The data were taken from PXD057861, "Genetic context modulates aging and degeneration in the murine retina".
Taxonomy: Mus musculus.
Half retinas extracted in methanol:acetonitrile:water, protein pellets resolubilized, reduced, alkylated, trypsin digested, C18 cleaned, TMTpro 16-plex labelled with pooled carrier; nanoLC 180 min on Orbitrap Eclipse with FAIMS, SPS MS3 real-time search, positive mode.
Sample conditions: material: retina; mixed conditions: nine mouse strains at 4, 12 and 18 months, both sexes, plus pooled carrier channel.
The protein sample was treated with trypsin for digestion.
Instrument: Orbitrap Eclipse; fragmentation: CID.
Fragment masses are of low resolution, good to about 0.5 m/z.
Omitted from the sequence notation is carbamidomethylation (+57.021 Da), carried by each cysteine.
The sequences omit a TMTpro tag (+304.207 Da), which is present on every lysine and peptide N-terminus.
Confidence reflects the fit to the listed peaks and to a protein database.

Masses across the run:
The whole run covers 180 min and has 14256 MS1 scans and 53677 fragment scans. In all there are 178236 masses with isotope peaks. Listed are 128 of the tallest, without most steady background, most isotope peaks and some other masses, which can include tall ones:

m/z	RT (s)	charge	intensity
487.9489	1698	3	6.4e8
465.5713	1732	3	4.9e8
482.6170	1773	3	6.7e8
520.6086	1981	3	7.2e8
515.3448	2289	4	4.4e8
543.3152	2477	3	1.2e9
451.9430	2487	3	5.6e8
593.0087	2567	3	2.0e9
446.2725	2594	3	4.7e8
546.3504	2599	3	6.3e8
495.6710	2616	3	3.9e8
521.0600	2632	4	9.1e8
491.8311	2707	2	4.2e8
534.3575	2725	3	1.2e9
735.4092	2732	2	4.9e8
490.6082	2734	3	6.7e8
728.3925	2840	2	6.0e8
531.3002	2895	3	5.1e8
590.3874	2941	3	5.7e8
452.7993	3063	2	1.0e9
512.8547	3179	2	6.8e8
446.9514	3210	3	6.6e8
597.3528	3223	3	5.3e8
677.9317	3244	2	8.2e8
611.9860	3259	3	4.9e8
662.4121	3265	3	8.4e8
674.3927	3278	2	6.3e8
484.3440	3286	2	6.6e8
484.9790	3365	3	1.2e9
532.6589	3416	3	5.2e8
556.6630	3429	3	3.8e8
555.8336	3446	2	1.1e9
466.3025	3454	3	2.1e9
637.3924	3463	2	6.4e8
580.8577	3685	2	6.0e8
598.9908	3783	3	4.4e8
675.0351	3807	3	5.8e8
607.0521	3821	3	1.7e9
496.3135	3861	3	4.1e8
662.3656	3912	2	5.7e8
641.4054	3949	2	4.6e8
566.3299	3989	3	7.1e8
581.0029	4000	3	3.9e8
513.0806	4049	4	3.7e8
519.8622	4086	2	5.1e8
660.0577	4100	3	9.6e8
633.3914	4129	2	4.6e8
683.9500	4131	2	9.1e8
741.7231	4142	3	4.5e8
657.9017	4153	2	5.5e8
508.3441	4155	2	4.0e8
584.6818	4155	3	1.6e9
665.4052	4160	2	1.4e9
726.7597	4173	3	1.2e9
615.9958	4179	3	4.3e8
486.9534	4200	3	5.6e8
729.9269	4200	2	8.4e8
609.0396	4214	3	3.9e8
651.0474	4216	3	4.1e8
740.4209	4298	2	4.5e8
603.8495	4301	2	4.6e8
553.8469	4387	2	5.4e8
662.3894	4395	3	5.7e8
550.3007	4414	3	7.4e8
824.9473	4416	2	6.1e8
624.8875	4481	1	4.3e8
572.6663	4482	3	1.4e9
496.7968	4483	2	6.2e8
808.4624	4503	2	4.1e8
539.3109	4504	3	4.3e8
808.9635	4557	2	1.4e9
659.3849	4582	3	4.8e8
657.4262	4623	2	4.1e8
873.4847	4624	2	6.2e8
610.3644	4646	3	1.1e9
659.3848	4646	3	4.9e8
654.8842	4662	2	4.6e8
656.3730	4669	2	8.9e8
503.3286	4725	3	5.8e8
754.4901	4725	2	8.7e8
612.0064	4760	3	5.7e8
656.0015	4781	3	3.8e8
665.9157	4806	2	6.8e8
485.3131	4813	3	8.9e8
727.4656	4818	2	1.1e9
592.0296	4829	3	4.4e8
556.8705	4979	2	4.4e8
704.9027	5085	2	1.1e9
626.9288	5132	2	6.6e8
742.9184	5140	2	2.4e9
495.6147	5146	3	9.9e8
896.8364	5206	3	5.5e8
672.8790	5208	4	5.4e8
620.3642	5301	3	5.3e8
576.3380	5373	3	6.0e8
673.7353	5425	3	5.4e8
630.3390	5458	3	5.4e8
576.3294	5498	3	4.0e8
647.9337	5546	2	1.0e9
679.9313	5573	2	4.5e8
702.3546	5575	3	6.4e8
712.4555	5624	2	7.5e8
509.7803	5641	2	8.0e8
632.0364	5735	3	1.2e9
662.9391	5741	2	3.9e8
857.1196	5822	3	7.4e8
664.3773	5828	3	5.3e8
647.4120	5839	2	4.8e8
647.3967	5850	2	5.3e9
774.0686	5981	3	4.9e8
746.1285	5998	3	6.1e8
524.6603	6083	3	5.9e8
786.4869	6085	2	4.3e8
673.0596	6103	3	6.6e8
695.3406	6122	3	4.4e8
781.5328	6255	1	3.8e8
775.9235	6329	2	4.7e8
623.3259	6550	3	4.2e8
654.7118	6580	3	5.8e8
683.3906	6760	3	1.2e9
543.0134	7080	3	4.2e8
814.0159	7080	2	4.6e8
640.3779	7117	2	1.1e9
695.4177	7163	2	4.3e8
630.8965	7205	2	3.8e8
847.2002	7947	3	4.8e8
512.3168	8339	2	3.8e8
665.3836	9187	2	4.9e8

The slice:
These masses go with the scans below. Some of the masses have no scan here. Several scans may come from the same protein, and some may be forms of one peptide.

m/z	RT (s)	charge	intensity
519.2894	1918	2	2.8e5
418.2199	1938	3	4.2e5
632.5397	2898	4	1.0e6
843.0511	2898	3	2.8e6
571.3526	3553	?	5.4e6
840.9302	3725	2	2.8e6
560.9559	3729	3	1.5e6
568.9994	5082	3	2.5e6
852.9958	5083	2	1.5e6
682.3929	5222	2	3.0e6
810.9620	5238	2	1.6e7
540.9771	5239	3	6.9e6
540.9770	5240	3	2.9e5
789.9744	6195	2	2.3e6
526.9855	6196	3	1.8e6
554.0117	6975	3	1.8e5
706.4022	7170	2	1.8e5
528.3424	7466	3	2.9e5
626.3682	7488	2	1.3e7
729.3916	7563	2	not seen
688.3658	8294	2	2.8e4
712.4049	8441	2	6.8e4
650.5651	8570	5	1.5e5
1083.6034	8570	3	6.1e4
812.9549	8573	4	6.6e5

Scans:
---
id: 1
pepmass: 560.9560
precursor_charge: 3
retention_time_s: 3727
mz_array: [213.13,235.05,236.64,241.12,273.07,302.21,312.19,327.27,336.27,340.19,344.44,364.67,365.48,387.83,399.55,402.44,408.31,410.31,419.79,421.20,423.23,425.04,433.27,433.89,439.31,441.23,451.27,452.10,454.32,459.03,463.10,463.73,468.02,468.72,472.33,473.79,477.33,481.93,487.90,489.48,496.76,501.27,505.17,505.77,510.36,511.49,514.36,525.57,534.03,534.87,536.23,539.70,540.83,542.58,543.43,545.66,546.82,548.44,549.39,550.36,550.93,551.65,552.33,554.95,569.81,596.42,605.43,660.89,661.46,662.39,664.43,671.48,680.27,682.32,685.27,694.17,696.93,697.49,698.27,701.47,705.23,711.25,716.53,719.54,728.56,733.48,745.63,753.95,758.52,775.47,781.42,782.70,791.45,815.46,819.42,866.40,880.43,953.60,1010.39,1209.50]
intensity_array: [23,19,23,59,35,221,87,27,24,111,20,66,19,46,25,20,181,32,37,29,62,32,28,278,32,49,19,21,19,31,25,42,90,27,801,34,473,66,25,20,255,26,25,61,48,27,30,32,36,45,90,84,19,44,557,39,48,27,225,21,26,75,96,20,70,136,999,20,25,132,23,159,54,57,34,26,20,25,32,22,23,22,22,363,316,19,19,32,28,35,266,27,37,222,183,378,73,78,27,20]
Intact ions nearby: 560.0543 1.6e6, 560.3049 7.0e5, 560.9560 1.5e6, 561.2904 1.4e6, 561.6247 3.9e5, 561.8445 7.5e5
Candidate peptides:
1) EDLGFSGQAPAER (0.99)
Source protein: Prosaposin receptor GPR37 (Gpr37, Q9QY42)
Ion assignments:
mz,ion
336.27,y6++
408.31,y8++
433.89,b5++
472.33,y4+
477.33,b6++
481.93,y9++
496.76,b7-H2O++
510.36,y10++
543.43,y5+
549.39,b2+
550.36,b2+ 13C
596.42,b9-H2O++
605.43,b9++
662.39,b3+
671.48,y6+
701.47,b4-H2O+
719.54,b4+
728.56,y7+
753.95,b12++
815.46,y8+
866.40,b5+
953.60,b6+

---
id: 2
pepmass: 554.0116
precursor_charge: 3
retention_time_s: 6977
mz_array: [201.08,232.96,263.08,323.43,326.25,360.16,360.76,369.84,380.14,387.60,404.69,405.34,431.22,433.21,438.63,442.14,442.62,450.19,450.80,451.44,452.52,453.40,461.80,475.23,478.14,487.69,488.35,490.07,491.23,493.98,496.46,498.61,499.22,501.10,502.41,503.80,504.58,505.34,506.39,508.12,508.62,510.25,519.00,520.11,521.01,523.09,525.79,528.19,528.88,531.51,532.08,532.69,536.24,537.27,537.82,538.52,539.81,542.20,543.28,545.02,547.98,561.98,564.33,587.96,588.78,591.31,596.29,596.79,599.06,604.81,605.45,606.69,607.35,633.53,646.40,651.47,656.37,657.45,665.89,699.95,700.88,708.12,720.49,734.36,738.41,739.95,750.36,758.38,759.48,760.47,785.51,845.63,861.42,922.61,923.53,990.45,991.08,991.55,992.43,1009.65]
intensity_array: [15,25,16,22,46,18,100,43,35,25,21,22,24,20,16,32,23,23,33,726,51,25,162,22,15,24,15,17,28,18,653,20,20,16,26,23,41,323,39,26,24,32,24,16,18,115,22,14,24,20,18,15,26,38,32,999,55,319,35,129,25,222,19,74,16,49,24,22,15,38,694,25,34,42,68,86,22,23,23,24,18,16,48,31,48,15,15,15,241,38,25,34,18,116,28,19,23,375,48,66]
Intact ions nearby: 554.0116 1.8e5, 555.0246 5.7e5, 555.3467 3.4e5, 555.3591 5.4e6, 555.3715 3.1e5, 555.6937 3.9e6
Candidate peptides:
1) ILDLYSLSK (0.99)
Source protein: Lysine-specific demethylase 5C (Kdm5c, P41230)
Ion assignments:
mz,ion
360.76,y4-H2O++
369.84,y4++
451.44,y1+ or y5++
461.80,b5++
496.46,b6-H2O++
505.34,b6++
538.52,y2+
561.98,b7++
605.45,b8++
646.40,b3+
651.47,y3+
738.41,y4+
759.48,b4+
760.47,b4+ 13C
922.61,b5+
923.53,b5+ 13C
1009.65,b6+

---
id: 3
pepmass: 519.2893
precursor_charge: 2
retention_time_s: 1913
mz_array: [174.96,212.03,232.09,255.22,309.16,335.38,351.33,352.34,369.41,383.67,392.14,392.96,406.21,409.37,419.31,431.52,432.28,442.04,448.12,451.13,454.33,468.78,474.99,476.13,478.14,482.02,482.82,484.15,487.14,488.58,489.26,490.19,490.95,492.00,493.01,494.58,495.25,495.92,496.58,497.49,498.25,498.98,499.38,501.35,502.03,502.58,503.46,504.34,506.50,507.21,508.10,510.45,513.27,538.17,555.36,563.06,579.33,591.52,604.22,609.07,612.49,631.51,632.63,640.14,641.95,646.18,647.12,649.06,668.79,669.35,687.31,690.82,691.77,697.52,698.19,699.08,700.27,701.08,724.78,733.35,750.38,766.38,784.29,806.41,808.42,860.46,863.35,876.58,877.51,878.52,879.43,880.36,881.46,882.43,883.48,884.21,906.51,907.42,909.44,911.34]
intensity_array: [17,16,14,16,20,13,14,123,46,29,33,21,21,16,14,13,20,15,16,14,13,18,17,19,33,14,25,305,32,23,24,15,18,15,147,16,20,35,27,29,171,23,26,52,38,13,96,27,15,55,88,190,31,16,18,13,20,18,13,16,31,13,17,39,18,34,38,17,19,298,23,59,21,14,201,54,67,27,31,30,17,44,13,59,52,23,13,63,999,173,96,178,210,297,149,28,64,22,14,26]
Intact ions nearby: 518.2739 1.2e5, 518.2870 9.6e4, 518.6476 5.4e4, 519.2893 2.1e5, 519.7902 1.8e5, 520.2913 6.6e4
Candidate peptides:
1) SYGGPPR (0.60)
Source protein: RNA binding motif protein, X-linked-like-1 (Rbmxl1, Q91VM5), if the peptide is right
Ion assignments:
mz,ion
352.34,y3-NH3+
369.41,y3+
392.14,b1+
510.45,precursor-H2O++
612.49,b3+
669.35,b4+
766.38,b5+

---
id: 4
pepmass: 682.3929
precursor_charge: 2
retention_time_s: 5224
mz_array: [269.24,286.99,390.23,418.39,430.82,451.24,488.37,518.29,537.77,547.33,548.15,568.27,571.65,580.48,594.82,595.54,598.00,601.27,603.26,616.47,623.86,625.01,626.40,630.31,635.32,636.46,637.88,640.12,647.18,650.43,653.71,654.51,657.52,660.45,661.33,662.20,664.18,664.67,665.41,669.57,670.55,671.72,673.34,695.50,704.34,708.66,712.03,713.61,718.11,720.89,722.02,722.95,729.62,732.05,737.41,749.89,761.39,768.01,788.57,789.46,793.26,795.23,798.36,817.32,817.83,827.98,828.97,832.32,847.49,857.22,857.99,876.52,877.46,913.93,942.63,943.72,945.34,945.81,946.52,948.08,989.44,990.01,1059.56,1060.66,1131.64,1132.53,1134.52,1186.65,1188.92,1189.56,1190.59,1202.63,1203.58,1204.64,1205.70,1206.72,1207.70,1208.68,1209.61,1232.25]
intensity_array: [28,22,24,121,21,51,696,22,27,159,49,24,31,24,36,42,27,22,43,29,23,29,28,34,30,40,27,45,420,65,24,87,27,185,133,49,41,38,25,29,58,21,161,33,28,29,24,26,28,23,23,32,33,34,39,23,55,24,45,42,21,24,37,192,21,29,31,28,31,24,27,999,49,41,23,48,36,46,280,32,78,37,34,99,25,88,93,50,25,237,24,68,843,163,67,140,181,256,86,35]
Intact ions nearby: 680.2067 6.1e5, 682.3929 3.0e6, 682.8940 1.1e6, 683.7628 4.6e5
Candidate peptides:
1) LELTDLAER (0.99)
Source protein: Neurofascin (Nfasc, Q810U3)
Ion assignments:
mz,ion
390.23,a1+
418.39,b1+
488.37,y4+
547.33,b2+
548.15,b2+ 13C
603.26,y5+
660.45,b3+
673.34,precursor-H2O++
704.34,y6+
817.32,y7+
876.52,b5+
877.46,b5+ 13C
946.52,y8+
1060.66,b7+
1189.56,b8+
1190.59,b8+ 13C

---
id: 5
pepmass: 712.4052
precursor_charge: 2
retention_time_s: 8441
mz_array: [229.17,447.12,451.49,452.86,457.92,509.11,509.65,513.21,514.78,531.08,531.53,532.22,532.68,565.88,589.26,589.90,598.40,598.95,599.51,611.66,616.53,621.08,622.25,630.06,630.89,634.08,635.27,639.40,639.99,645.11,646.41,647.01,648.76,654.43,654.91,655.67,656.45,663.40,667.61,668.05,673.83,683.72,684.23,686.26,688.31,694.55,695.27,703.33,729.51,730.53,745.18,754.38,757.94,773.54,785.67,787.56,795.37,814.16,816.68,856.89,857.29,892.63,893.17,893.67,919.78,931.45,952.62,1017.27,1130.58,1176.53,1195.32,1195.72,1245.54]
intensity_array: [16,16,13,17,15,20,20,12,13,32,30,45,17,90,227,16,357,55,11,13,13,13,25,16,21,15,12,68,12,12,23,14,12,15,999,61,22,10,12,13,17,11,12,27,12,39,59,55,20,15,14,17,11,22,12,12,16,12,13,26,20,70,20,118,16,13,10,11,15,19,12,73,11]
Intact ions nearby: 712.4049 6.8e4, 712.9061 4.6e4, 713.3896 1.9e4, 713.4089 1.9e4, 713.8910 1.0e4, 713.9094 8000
Candidate peptides:
1) LLDAVDTYIP (0.60)
Source protein: Elongation factor Tu, mitochondrial (Tufm, Q8BFR5), if the peptide is right
Ion assignments:
mz,ion
531.53,b2+
646.41,b3+
703.33,precursor-H2O++
893.67,y8+
1195.72,b8+

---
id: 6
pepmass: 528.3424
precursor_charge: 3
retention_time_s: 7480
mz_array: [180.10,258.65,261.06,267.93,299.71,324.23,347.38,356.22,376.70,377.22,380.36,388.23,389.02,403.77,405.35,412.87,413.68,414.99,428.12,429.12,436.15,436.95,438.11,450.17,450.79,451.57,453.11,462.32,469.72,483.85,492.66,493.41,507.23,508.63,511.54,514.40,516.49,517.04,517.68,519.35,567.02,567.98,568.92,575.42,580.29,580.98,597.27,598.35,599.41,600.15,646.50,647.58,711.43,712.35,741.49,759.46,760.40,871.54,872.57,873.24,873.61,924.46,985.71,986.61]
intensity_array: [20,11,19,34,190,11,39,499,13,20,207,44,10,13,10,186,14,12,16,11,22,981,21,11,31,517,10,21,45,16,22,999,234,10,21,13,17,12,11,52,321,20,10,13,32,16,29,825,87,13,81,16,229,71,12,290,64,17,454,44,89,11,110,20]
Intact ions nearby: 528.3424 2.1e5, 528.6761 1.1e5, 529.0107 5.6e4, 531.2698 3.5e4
Candidate peptides:
1) IVEILLM(ox)K (0.99)
Source protein: RNA binding motif protein, X-linked-like-1 (Rbmxl1, Q91VM5)
Ion assignments:
mz,ion
299.71,y2++
356.22,y3++
380.36,b4++
412.87,y4++
436.95,b5++
493.41,b6++
567.02,b7++
580.29,y2-H2O+
598.35,y2+
599.41,y2+ 13C
646.50,b3+
647.58,b3+ 13C
711.43,y3+
712.35,y3+ 13C
759.46,b4+
760.40,b4+ 13C
872.57,b5+
985.71,b6+
986.61,b6+ 13C

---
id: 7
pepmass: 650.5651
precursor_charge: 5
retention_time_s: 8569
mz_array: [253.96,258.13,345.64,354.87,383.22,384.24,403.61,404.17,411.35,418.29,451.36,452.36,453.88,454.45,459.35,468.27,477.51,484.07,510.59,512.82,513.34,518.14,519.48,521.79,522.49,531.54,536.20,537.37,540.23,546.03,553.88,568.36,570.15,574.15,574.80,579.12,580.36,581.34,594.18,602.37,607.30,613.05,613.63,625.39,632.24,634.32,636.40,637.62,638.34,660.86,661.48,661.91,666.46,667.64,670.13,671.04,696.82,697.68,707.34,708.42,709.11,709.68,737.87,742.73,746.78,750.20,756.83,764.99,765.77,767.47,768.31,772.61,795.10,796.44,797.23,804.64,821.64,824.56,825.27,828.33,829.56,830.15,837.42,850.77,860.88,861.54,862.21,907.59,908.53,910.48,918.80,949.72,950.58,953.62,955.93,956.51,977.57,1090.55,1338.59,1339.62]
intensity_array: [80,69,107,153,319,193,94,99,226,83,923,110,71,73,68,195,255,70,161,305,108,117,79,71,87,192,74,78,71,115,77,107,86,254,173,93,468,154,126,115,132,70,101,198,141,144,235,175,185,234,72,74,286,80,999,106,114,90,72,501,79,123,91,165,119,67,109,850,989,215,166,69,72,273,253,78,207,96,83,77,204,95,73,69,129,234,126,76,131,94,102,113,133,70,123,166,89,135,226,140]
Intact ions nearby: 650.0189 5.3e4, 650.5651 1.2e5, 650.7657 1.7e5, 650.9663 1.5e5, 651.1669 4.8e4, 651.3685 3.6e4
Candidate peptides:
1) ITFTGEADQAPGVEPGDIVLLLQEK (0.99)
Source protein: DnaJ homolog subfamily A member 2 (Dnaja2, Q9QYJ0)
Ion assignments:
mz,ion
354.87,y3++
411.35,y4++
418.29,b1+
451.36,y1+
452.36,y1+ 13C
512.82,b7++
519.48,b2+
580.36,y2+
581.34,y2+ 13C
638.34,a3+
666.46,b3+
667.64,b3+ 13C
670.13,b10++
708.42,y3+
737.87,b12-H2O++
764.99,y11++
767.47,b4+
796.44,b13++
821.64,y4+
824.56,b5+
829.56,y12++
860.88,b14++
907.59,y14++
953.62,b6+
956.51,y15++
1338.59,b10+
1339.62,b10+ 13C

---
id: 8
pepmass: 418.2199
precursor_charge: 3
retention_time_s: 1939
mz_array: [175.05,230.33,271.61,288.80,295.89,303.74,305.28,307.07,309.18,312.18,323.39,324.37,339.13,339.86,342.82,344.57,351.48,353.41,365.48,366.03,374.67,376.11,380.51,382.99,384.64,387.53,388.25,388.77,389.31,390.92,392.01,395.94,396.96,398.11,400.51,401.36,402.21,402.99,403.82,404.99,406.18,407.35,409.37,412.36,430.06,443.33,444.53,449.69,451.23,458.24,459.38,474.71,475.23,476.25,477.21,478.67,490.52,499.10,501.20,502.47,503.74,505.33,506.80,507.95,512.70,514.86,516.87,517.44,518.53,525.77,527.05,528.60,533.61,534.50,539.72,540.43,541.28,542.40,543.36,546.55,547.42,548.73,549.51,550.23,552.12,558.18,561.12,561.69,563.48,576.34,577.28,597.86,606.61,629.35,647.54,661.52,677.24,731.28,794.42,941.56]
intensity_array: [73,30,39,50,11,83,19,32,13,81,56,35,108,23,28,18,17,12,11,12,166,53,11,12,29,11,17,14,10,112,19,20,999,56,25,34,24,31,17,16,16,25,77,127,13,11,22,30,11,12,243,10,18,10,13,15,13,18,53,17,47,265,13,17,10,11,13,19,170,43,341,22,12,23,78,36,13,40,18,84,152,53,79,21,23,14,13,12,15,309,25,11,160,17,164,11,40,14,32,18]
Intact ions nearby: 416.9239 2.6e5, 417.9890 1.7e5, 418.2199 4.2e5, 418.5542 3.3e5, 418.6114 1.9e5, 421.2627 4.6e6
Candidate peptides:
1) AEAATGEGSR (0.90)
Source protein: Uncharacterized protein C15orf39 homolog (Q3TEI4)
Ion assignments:
mz,ion
175.05,y1+
303.74,y6++
339.13,y7++
374.67,y8++ or b5++
412.36,precursor-H2O+++
505.33,b2+ or y5+
576.34,b3+
577.28,b3+ 13C
647.54,b4+
677.24,y7+

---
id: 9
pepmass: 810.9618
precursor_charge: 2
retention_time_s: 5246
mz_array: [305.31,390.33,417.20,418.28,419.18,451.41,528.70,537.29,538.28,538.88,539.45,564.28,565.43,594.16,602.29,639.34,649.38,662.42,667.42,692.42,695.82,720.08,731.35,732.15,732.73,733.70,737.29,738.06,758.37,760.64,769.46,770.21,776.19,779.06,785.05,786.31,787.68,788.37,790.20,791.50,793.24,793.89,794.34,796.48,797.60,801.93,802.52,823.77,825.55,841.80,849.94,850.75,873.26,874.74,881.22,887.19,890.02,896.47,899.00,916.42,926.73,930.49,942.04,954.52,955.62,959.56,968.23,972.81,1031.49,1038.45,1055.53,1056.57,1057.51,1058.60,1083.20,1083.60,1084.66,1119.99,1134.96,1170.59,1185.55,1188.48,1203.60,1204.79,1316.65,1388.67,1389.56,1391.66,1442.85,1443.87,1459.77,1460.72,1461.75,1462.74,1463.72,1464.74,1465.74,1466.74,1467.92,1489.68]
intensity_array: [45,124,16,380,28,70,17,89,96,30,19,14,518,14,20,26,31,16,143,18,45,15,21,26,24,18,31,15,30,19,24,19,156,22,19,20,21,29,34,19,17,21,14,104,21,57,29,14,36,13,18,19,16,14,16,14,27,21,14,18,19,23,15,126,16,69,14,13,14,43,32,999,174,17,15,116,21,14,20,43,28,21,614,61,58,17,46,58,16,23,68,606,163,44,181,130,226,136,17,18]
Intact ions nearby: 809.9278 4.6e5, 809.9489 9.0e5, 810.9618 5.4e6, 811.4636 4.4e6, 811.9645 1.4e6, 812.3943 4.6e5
Candidate peptides:
1) LFPYEESK (0.99)
Source protein: Hepatoma-derived growth factor (Hdgf, P51859)
Ion assignments:
mz,ion
390.33,a1+
418.28,b1+
419.18,b1+ 13C
451.41,y1+
537.29,a2+
538.28,y2+
565.43,b2+
602.29,y7++
649.38,y3-H2O+
667.42,y3+
796.48,y4+
801.93,precursor-H2O++
825.55,b4+
954.52,b5+
955.62,b5+ 13C
959.56,y5+
1056.57,y6+
1057.51,y6+ 13C
1083.60,b6+
1084.66,b6+ 13C
1170.59,b7+
1185.55,y7-H2O+
1203.60,y7+
1204.79,y7+ 13C

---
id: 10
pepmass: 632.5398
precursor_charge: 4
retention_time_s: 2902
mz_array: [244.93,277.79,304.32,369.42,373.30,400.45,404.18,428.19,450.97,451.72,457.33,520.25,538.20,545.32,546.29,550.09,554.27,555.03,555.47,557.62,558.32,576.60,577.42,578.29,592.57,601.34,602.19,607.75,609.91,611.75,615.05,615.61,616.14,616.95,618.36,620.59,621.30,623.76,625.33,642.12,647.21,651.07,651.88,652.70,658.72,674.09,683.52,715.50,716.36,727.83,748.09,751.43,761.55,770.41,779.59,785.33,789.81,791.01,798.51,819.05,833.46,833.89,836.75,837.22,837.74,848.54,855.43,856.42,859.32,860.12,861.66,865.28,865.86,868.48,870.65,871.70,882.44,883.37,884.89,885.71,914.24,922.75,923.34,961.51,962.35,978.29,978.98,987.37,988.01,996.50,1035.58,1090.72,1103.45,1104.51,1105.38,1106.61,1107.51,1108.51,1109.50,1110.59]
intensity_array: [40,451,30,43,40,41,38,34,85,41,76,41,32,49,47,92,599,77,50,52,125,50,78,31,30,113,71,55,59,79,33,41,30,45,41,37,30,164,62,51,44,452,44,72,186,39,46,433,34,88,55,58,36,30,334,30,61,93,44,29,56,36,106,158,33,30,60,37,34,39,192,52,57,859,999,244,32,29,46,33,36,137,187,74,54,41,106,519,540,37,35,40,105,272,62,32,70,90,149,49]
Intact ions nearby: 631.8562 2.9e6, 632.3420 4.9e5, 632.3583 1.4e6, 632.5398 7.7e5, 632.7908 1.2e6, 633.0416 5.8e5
Candidate peptides:
1) MREDYDSVEQDGDEPGPQR (0.99)
Source protein: RNA-binding protein 8A (Rbm8a, Q9CWZ3)
Ion assignments:
mz,ion
277.79,y5++
457.33,y4+
550.09,y10++
554.27,y5+
601.34,b7++
651.07,b8++
715.50,b9++
779.59,b10++
798.51,y7+
836.75,b11++
855.43,y8+
856.42,y8+ 13C
923.34,b13++
987.37,b14++

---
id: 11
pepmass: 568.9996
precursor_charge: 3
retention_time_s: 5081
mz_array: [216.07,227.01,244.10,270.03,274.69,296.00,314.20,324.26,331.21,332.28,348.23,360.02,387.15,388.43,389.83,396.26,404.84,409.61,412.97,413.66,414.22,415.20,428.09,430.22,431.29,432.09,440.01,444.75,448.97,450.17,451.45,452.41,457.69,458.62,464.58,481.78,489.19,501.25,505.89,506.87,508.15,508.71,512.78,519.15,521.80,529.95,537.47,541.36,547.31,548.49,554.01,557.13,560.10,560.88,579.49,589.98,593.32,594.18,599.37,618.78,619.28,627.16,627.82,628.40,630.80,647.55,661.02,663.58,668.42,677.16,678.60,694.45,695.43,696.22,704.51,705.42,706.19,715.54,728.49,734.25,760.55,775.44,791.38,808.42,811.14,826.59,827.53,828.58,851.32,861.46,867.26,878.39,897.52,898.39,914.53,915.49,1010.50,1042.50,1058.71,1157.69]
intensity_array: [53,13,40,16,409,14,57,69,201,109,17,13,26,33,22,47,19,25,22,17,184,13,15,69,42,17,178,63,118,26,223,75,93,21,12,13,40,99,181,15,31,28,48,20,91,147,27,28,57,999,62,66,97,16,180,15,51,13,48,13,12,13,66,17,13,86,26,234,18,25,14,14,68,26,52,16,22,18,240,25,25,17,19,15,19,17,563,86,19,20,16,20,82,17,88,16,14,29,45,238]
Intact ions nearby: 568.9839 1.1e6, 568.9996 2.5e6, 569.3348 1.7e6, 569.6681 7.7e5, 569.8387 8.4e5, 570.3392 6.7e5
Candidate peptides:
1) FIYVSQDPK (0.99)
Source protein: Trifunctional enzyme subunit beta, mitochondrial (Hadhb, Q99JY0)
Ion assignments:
mz,ion
274.69,y2++
396.26,y4++
414.22,b4++
440.01,y5++
448.97,b5-H2O++
451.45,y1+
457.69,b5++
521.80,b6++
537.47,a2+
548.49,y2+
579.49,b7++
663.58,y3+
728.49,b3+
827.53,b4+
828.58,b4+ 13C
914.53,b5+
915.49,b5+ 13C
1157.69,b7+

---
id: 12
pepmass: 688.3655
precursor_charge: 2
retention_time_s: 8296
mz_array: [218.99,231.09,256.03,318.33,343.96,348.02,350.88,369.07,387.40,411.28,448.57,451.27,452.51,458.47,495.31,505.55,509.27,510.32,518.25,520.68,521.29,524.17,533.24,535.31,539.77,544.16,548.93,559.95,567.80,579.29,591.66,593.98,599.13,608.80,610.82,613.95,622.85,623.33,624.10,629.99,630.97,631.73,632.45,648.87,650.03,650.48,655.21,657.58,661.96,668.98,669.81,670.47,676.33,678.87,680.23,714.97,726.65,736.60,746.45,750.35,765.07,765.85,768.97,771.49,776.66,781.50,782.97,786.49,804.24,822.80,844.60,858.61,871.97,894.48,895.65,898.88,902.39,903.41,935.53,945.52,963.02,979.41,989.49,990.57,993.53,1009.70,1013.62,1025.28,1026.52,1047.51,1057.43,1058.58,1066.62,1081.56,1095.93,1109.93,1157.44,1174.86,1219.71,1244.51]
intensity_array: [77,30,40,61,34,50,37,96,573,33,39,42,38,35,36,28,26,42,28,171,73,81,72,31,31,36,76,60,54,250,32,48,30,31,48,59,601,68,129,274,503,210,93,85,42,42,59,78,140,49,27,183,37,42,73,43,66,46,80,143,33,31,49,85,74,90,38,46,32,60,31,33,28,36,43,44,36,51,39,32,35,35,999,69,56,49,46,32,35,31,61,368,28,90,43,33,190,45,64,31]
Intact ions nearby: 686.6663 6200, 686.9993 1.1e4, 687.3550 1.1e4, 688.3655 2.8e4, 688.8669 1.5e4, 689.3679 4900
Candidate peptides:
1) FFFGDAPASL (0.99)
Source protein: Metaxin-1 (Mtx1, P47802)
Ion assignments:
mz,ion
218.99,y2+
369.07,y4-H2O+
387.40,y4+
629.99,y7+
746.45,b3+
989.49,b6+
990.57,b6+ 13C
1157.44,b8+
1244.51,b9+

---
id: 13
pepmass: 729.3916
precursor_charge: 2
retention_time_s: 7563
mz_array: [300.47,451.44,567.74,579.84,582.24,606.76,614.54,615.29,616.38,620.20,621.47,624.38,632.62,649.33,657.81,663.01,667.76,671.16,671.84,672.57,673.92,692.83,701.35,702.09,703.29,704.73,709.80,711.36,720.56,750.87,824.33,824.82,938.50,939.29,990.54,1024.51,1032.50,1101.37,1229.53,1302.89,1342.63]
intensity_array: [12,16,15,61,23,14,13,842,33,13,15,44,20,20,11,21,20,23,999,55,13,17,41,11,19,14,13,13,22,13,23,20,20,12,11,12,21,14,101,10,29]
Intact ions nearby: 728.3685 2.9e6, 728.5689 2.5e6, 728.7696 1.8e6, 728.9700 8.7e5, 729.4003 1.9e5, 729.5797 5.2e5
Candidate peptides:
1) GYIWNYGALP (0.45)
2) GYIWNYGAIP (0.45)
These differ only by I and L, which have the same mass.
Source protein: Inorganic pyrophosphatase (Ppa1, Q9D819) (or a close relative)
Ion assignments, assuming the first:
mz,ion
720.56,precursor-H2O++
824.33,b4+
938.50,b5+
1229.53,b8+
1342.63,b9+

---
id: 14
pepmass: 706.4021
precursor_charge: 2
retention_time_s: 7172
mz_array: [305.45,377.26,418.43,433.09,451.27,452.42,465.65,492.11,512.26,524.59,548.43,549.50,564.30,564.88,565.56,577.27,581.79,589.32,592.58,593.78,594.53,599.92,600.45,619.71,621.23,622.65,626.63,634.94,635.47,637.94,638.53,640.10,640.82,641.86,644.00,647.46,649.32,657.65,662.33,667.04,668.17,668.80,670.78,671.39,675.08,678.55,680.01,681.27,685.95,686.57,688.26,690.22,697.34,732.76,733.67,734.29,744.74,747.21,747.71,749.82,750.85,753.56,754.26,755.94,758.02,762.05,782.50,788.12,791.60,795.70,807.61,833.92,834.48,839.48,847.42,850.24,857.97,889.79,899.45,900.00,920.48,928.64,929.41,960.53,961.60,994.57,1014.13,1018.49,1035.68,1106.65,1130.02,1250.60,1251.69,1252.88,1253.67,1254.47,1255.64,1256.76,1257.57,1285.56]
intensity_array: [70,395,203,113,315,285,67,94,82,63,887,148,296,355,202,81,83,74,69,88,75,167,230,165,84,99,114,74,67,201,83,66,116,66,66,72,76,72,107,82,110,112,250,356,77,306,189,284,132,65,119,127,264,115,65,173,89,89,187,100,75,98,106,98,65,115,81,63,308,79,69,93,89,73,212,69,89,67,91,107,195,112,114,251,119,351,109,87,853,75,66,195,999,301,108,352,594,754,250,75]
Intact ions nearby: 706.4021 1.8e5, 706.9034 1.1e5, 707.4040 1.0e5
Candidate peptides:
1) FLLLEDAMR (0.99)
Source protein: BRD4-interacting chromatin-remodeling complex-associated protein-like (Bicral, Q8CHH5)
Ion assignments:
mz,ion
377.26,y3+
565.56,b2+
621.23,y5+
678.55,b3+
697.34,precursor-H2O++
734.29,y6+
791.60,b4+
847.42,y7+
960.53,y8+
961.60,y8+ 13C
1035.68,b6+
1106.65,b7+

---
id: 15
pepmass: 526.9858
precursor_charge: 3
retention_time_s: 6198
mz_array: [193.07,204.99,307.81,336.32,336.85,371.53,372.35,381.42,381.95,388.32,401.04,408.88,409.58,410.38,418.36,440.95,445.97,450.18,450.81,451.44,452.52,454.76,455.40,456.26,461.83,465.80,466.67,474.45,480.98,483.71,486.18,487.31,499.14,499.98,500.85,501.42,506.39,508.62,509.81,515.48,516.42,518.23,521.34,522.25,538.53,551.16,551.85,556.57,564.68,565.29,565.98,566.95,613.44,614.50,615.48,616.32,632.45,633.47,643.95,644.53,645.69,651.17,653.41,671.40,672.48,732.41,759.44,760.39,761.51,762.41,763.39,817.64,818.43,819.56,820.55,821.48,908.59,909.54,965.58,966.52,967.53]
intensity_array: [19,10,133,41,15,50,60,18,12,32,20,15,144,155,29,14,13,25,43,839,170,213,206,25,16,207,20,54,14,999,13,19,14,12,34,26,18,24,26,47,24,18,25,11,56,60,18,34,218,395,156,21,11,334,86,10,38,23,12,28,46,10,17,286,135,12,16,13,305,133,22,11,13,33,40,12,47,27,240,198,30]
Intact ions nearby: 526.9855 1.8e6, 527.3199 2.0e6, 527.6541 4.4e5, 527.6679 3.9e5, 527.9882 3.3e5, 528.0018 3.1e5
Candidate peptides:
1) LLTEFGYK (0.99)
Source protein: Elongation factor Tu, mitochondrial (Tufm, Q8BFR5)
Ion assignments:
mz,ion
307.81,y2++
336.32,y3++
372.35,b4-H2O++
409.58,y4++
418.36,b1+
451.44,y1+
452.52,y1+ 13C
454.76,b5++
483.71,b6++
565.29,b7++
614.50,y2+
615.48,y2+ 13C
632.45,b3+
671.40,y3+
672.48,y3+ 13C
761.51,b4+
762.41,b4+ 13C
908.59,b5+
909.54,b5+ 13C
965.58,b6+

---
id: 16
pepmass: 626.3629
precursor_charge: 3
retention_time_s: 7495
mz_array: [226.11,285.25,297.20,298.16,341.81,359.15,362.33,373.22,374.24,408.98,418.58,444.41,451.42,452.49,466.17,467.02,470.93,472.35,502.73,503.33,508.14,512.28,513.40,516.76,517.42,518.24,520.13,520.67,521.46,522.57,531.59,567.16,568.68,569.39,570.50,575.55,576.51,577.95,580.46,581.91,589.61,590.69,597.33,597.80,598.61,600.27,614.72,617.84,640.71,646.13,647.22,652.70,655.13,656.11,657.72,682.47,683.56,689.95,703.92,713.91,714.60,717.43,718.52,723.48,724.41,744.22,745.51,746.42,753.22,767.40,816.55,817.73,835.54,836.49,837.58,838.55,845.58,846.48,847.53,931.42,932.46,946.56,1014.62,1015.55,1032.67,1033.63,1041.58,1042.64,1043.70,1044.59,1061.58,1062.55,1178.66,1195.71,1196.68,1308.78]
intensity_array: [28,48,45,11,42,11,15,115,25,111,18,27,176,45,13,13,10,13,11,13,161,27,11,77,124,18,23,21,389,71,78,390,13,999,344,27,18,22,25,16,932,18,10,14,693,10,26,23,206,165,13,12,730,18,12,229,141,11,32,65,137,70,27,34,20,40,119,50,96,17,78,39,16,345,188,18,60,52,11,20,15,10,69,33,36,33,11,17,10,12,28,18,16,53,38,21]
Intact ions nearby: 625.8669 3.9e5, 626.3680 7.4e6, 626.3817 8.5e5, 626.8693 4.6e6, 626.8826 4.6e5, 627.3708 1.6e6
Candidate peptides:
1) LLDAVDTYIPVPTR (0.99)
Source protein: Elongation factor Tu, mitochondrial (Tufm, Q8BFR5)
Ion assignments:
mz,ion
285.25,y5++
341.81,y6++
373.22,y3+
374.24,y3+ 13C
408.98,b5++
508.14,b7-H2O++
516.76,b7++
569.39,y5+
570.50,y5+ 13C
589.61,b8-H2O++
598.61,b8++
646.13,b9-H2O++
655.13,b9++
682.47,y6+
717.43,b4+
718.52,b4+ 13C
753.22,b11++
816.55,b5+
817.73,b5+ 13C
845.58,y7+
946.56,y8+
1014.62,b7-H2O+
1015.55,b7-H2O+ 13C
1032.67,b7+
1061.58,y9+
1062.55,y9+ 13C
1195.71,b8+
1196.68,b8+ 13C
1308.78,b9+

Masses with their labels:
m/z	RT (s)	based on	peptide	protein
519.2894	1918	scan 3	SYGGPPR (uncertain)	Rbmxl1, if the peptide is right
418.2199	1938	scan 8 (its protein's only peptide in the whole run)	AEAATGEGSR	Uncharacterized protein C15orf39 homolog (Q3TEI4) (rests on one peptide)
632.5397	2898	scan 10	MREDYDSVEQDGDEPGPQR	Rbm8a
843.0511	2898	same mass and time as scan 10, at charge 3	MREDYDSVEQDGDEPGPQR	Rbm8a
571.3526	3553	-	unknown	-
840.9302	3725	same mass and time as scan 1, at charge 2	EDLGFSGQAPAER	Gpr37
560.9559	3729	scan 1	EDLGFSGQAPAER	Gpr37
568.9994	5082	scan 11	FIYVSQDPK	Hadhb
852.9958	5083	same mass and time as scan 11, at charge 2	FIYVSQDPK	Hadhb
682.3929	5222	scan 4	LELTDLAER	Nfasc
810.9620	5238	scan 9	LFPYEESK	Hdgf
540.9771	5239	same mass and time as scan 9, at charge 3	LFPYEESK	Hdgf
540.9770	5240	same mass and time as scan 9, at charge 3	LFPYEESK	Hdgf
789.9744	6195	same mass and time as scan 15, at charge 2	LLTEFGYK	Tufm
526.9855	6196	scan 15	LLTEFGYK	Tufm
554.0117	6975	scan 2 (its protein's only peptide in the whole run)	ILDLYSLSK	Kdm5c (rests on one peptide)
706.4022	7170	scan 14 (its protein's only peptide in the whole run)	FLLLEDAMR	Bicral (rests on one peptide)
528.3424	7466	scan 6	IVEILLM(ox)K	Rbmxl1
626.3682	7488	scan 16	LLDAVDTYIPVPTR	Tufm
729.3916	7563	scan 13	GYIWNYGALP (I or L uncertain)	Ppa1 (or a close relative)
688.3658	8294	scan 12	FFFGDAPASL	Mtx1
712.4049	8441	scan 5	LLDAVDTYIP (uncertain)	Tufm, if the peptide is right
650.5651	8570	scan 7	ITFTGEADQAPGVEPGDIVLLLQEK	Dnaja2
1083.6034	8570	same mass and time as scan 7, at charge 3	ITFTGEADQAPGVEPGDIVLLLQEK	Dnaja2
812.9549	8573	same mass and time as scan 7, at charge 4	ITFTGEADQAPGVEPGDIVLLLQEK	Dnaja2

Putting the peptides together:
- Scans 15 and 16: 2 peptides of Elongation factor Tu, mitochondrial (Tufm, Q8BFR5). These scans cover residues 202-209 and 239-252 of its 452 residues. Scan 5 may belong here too.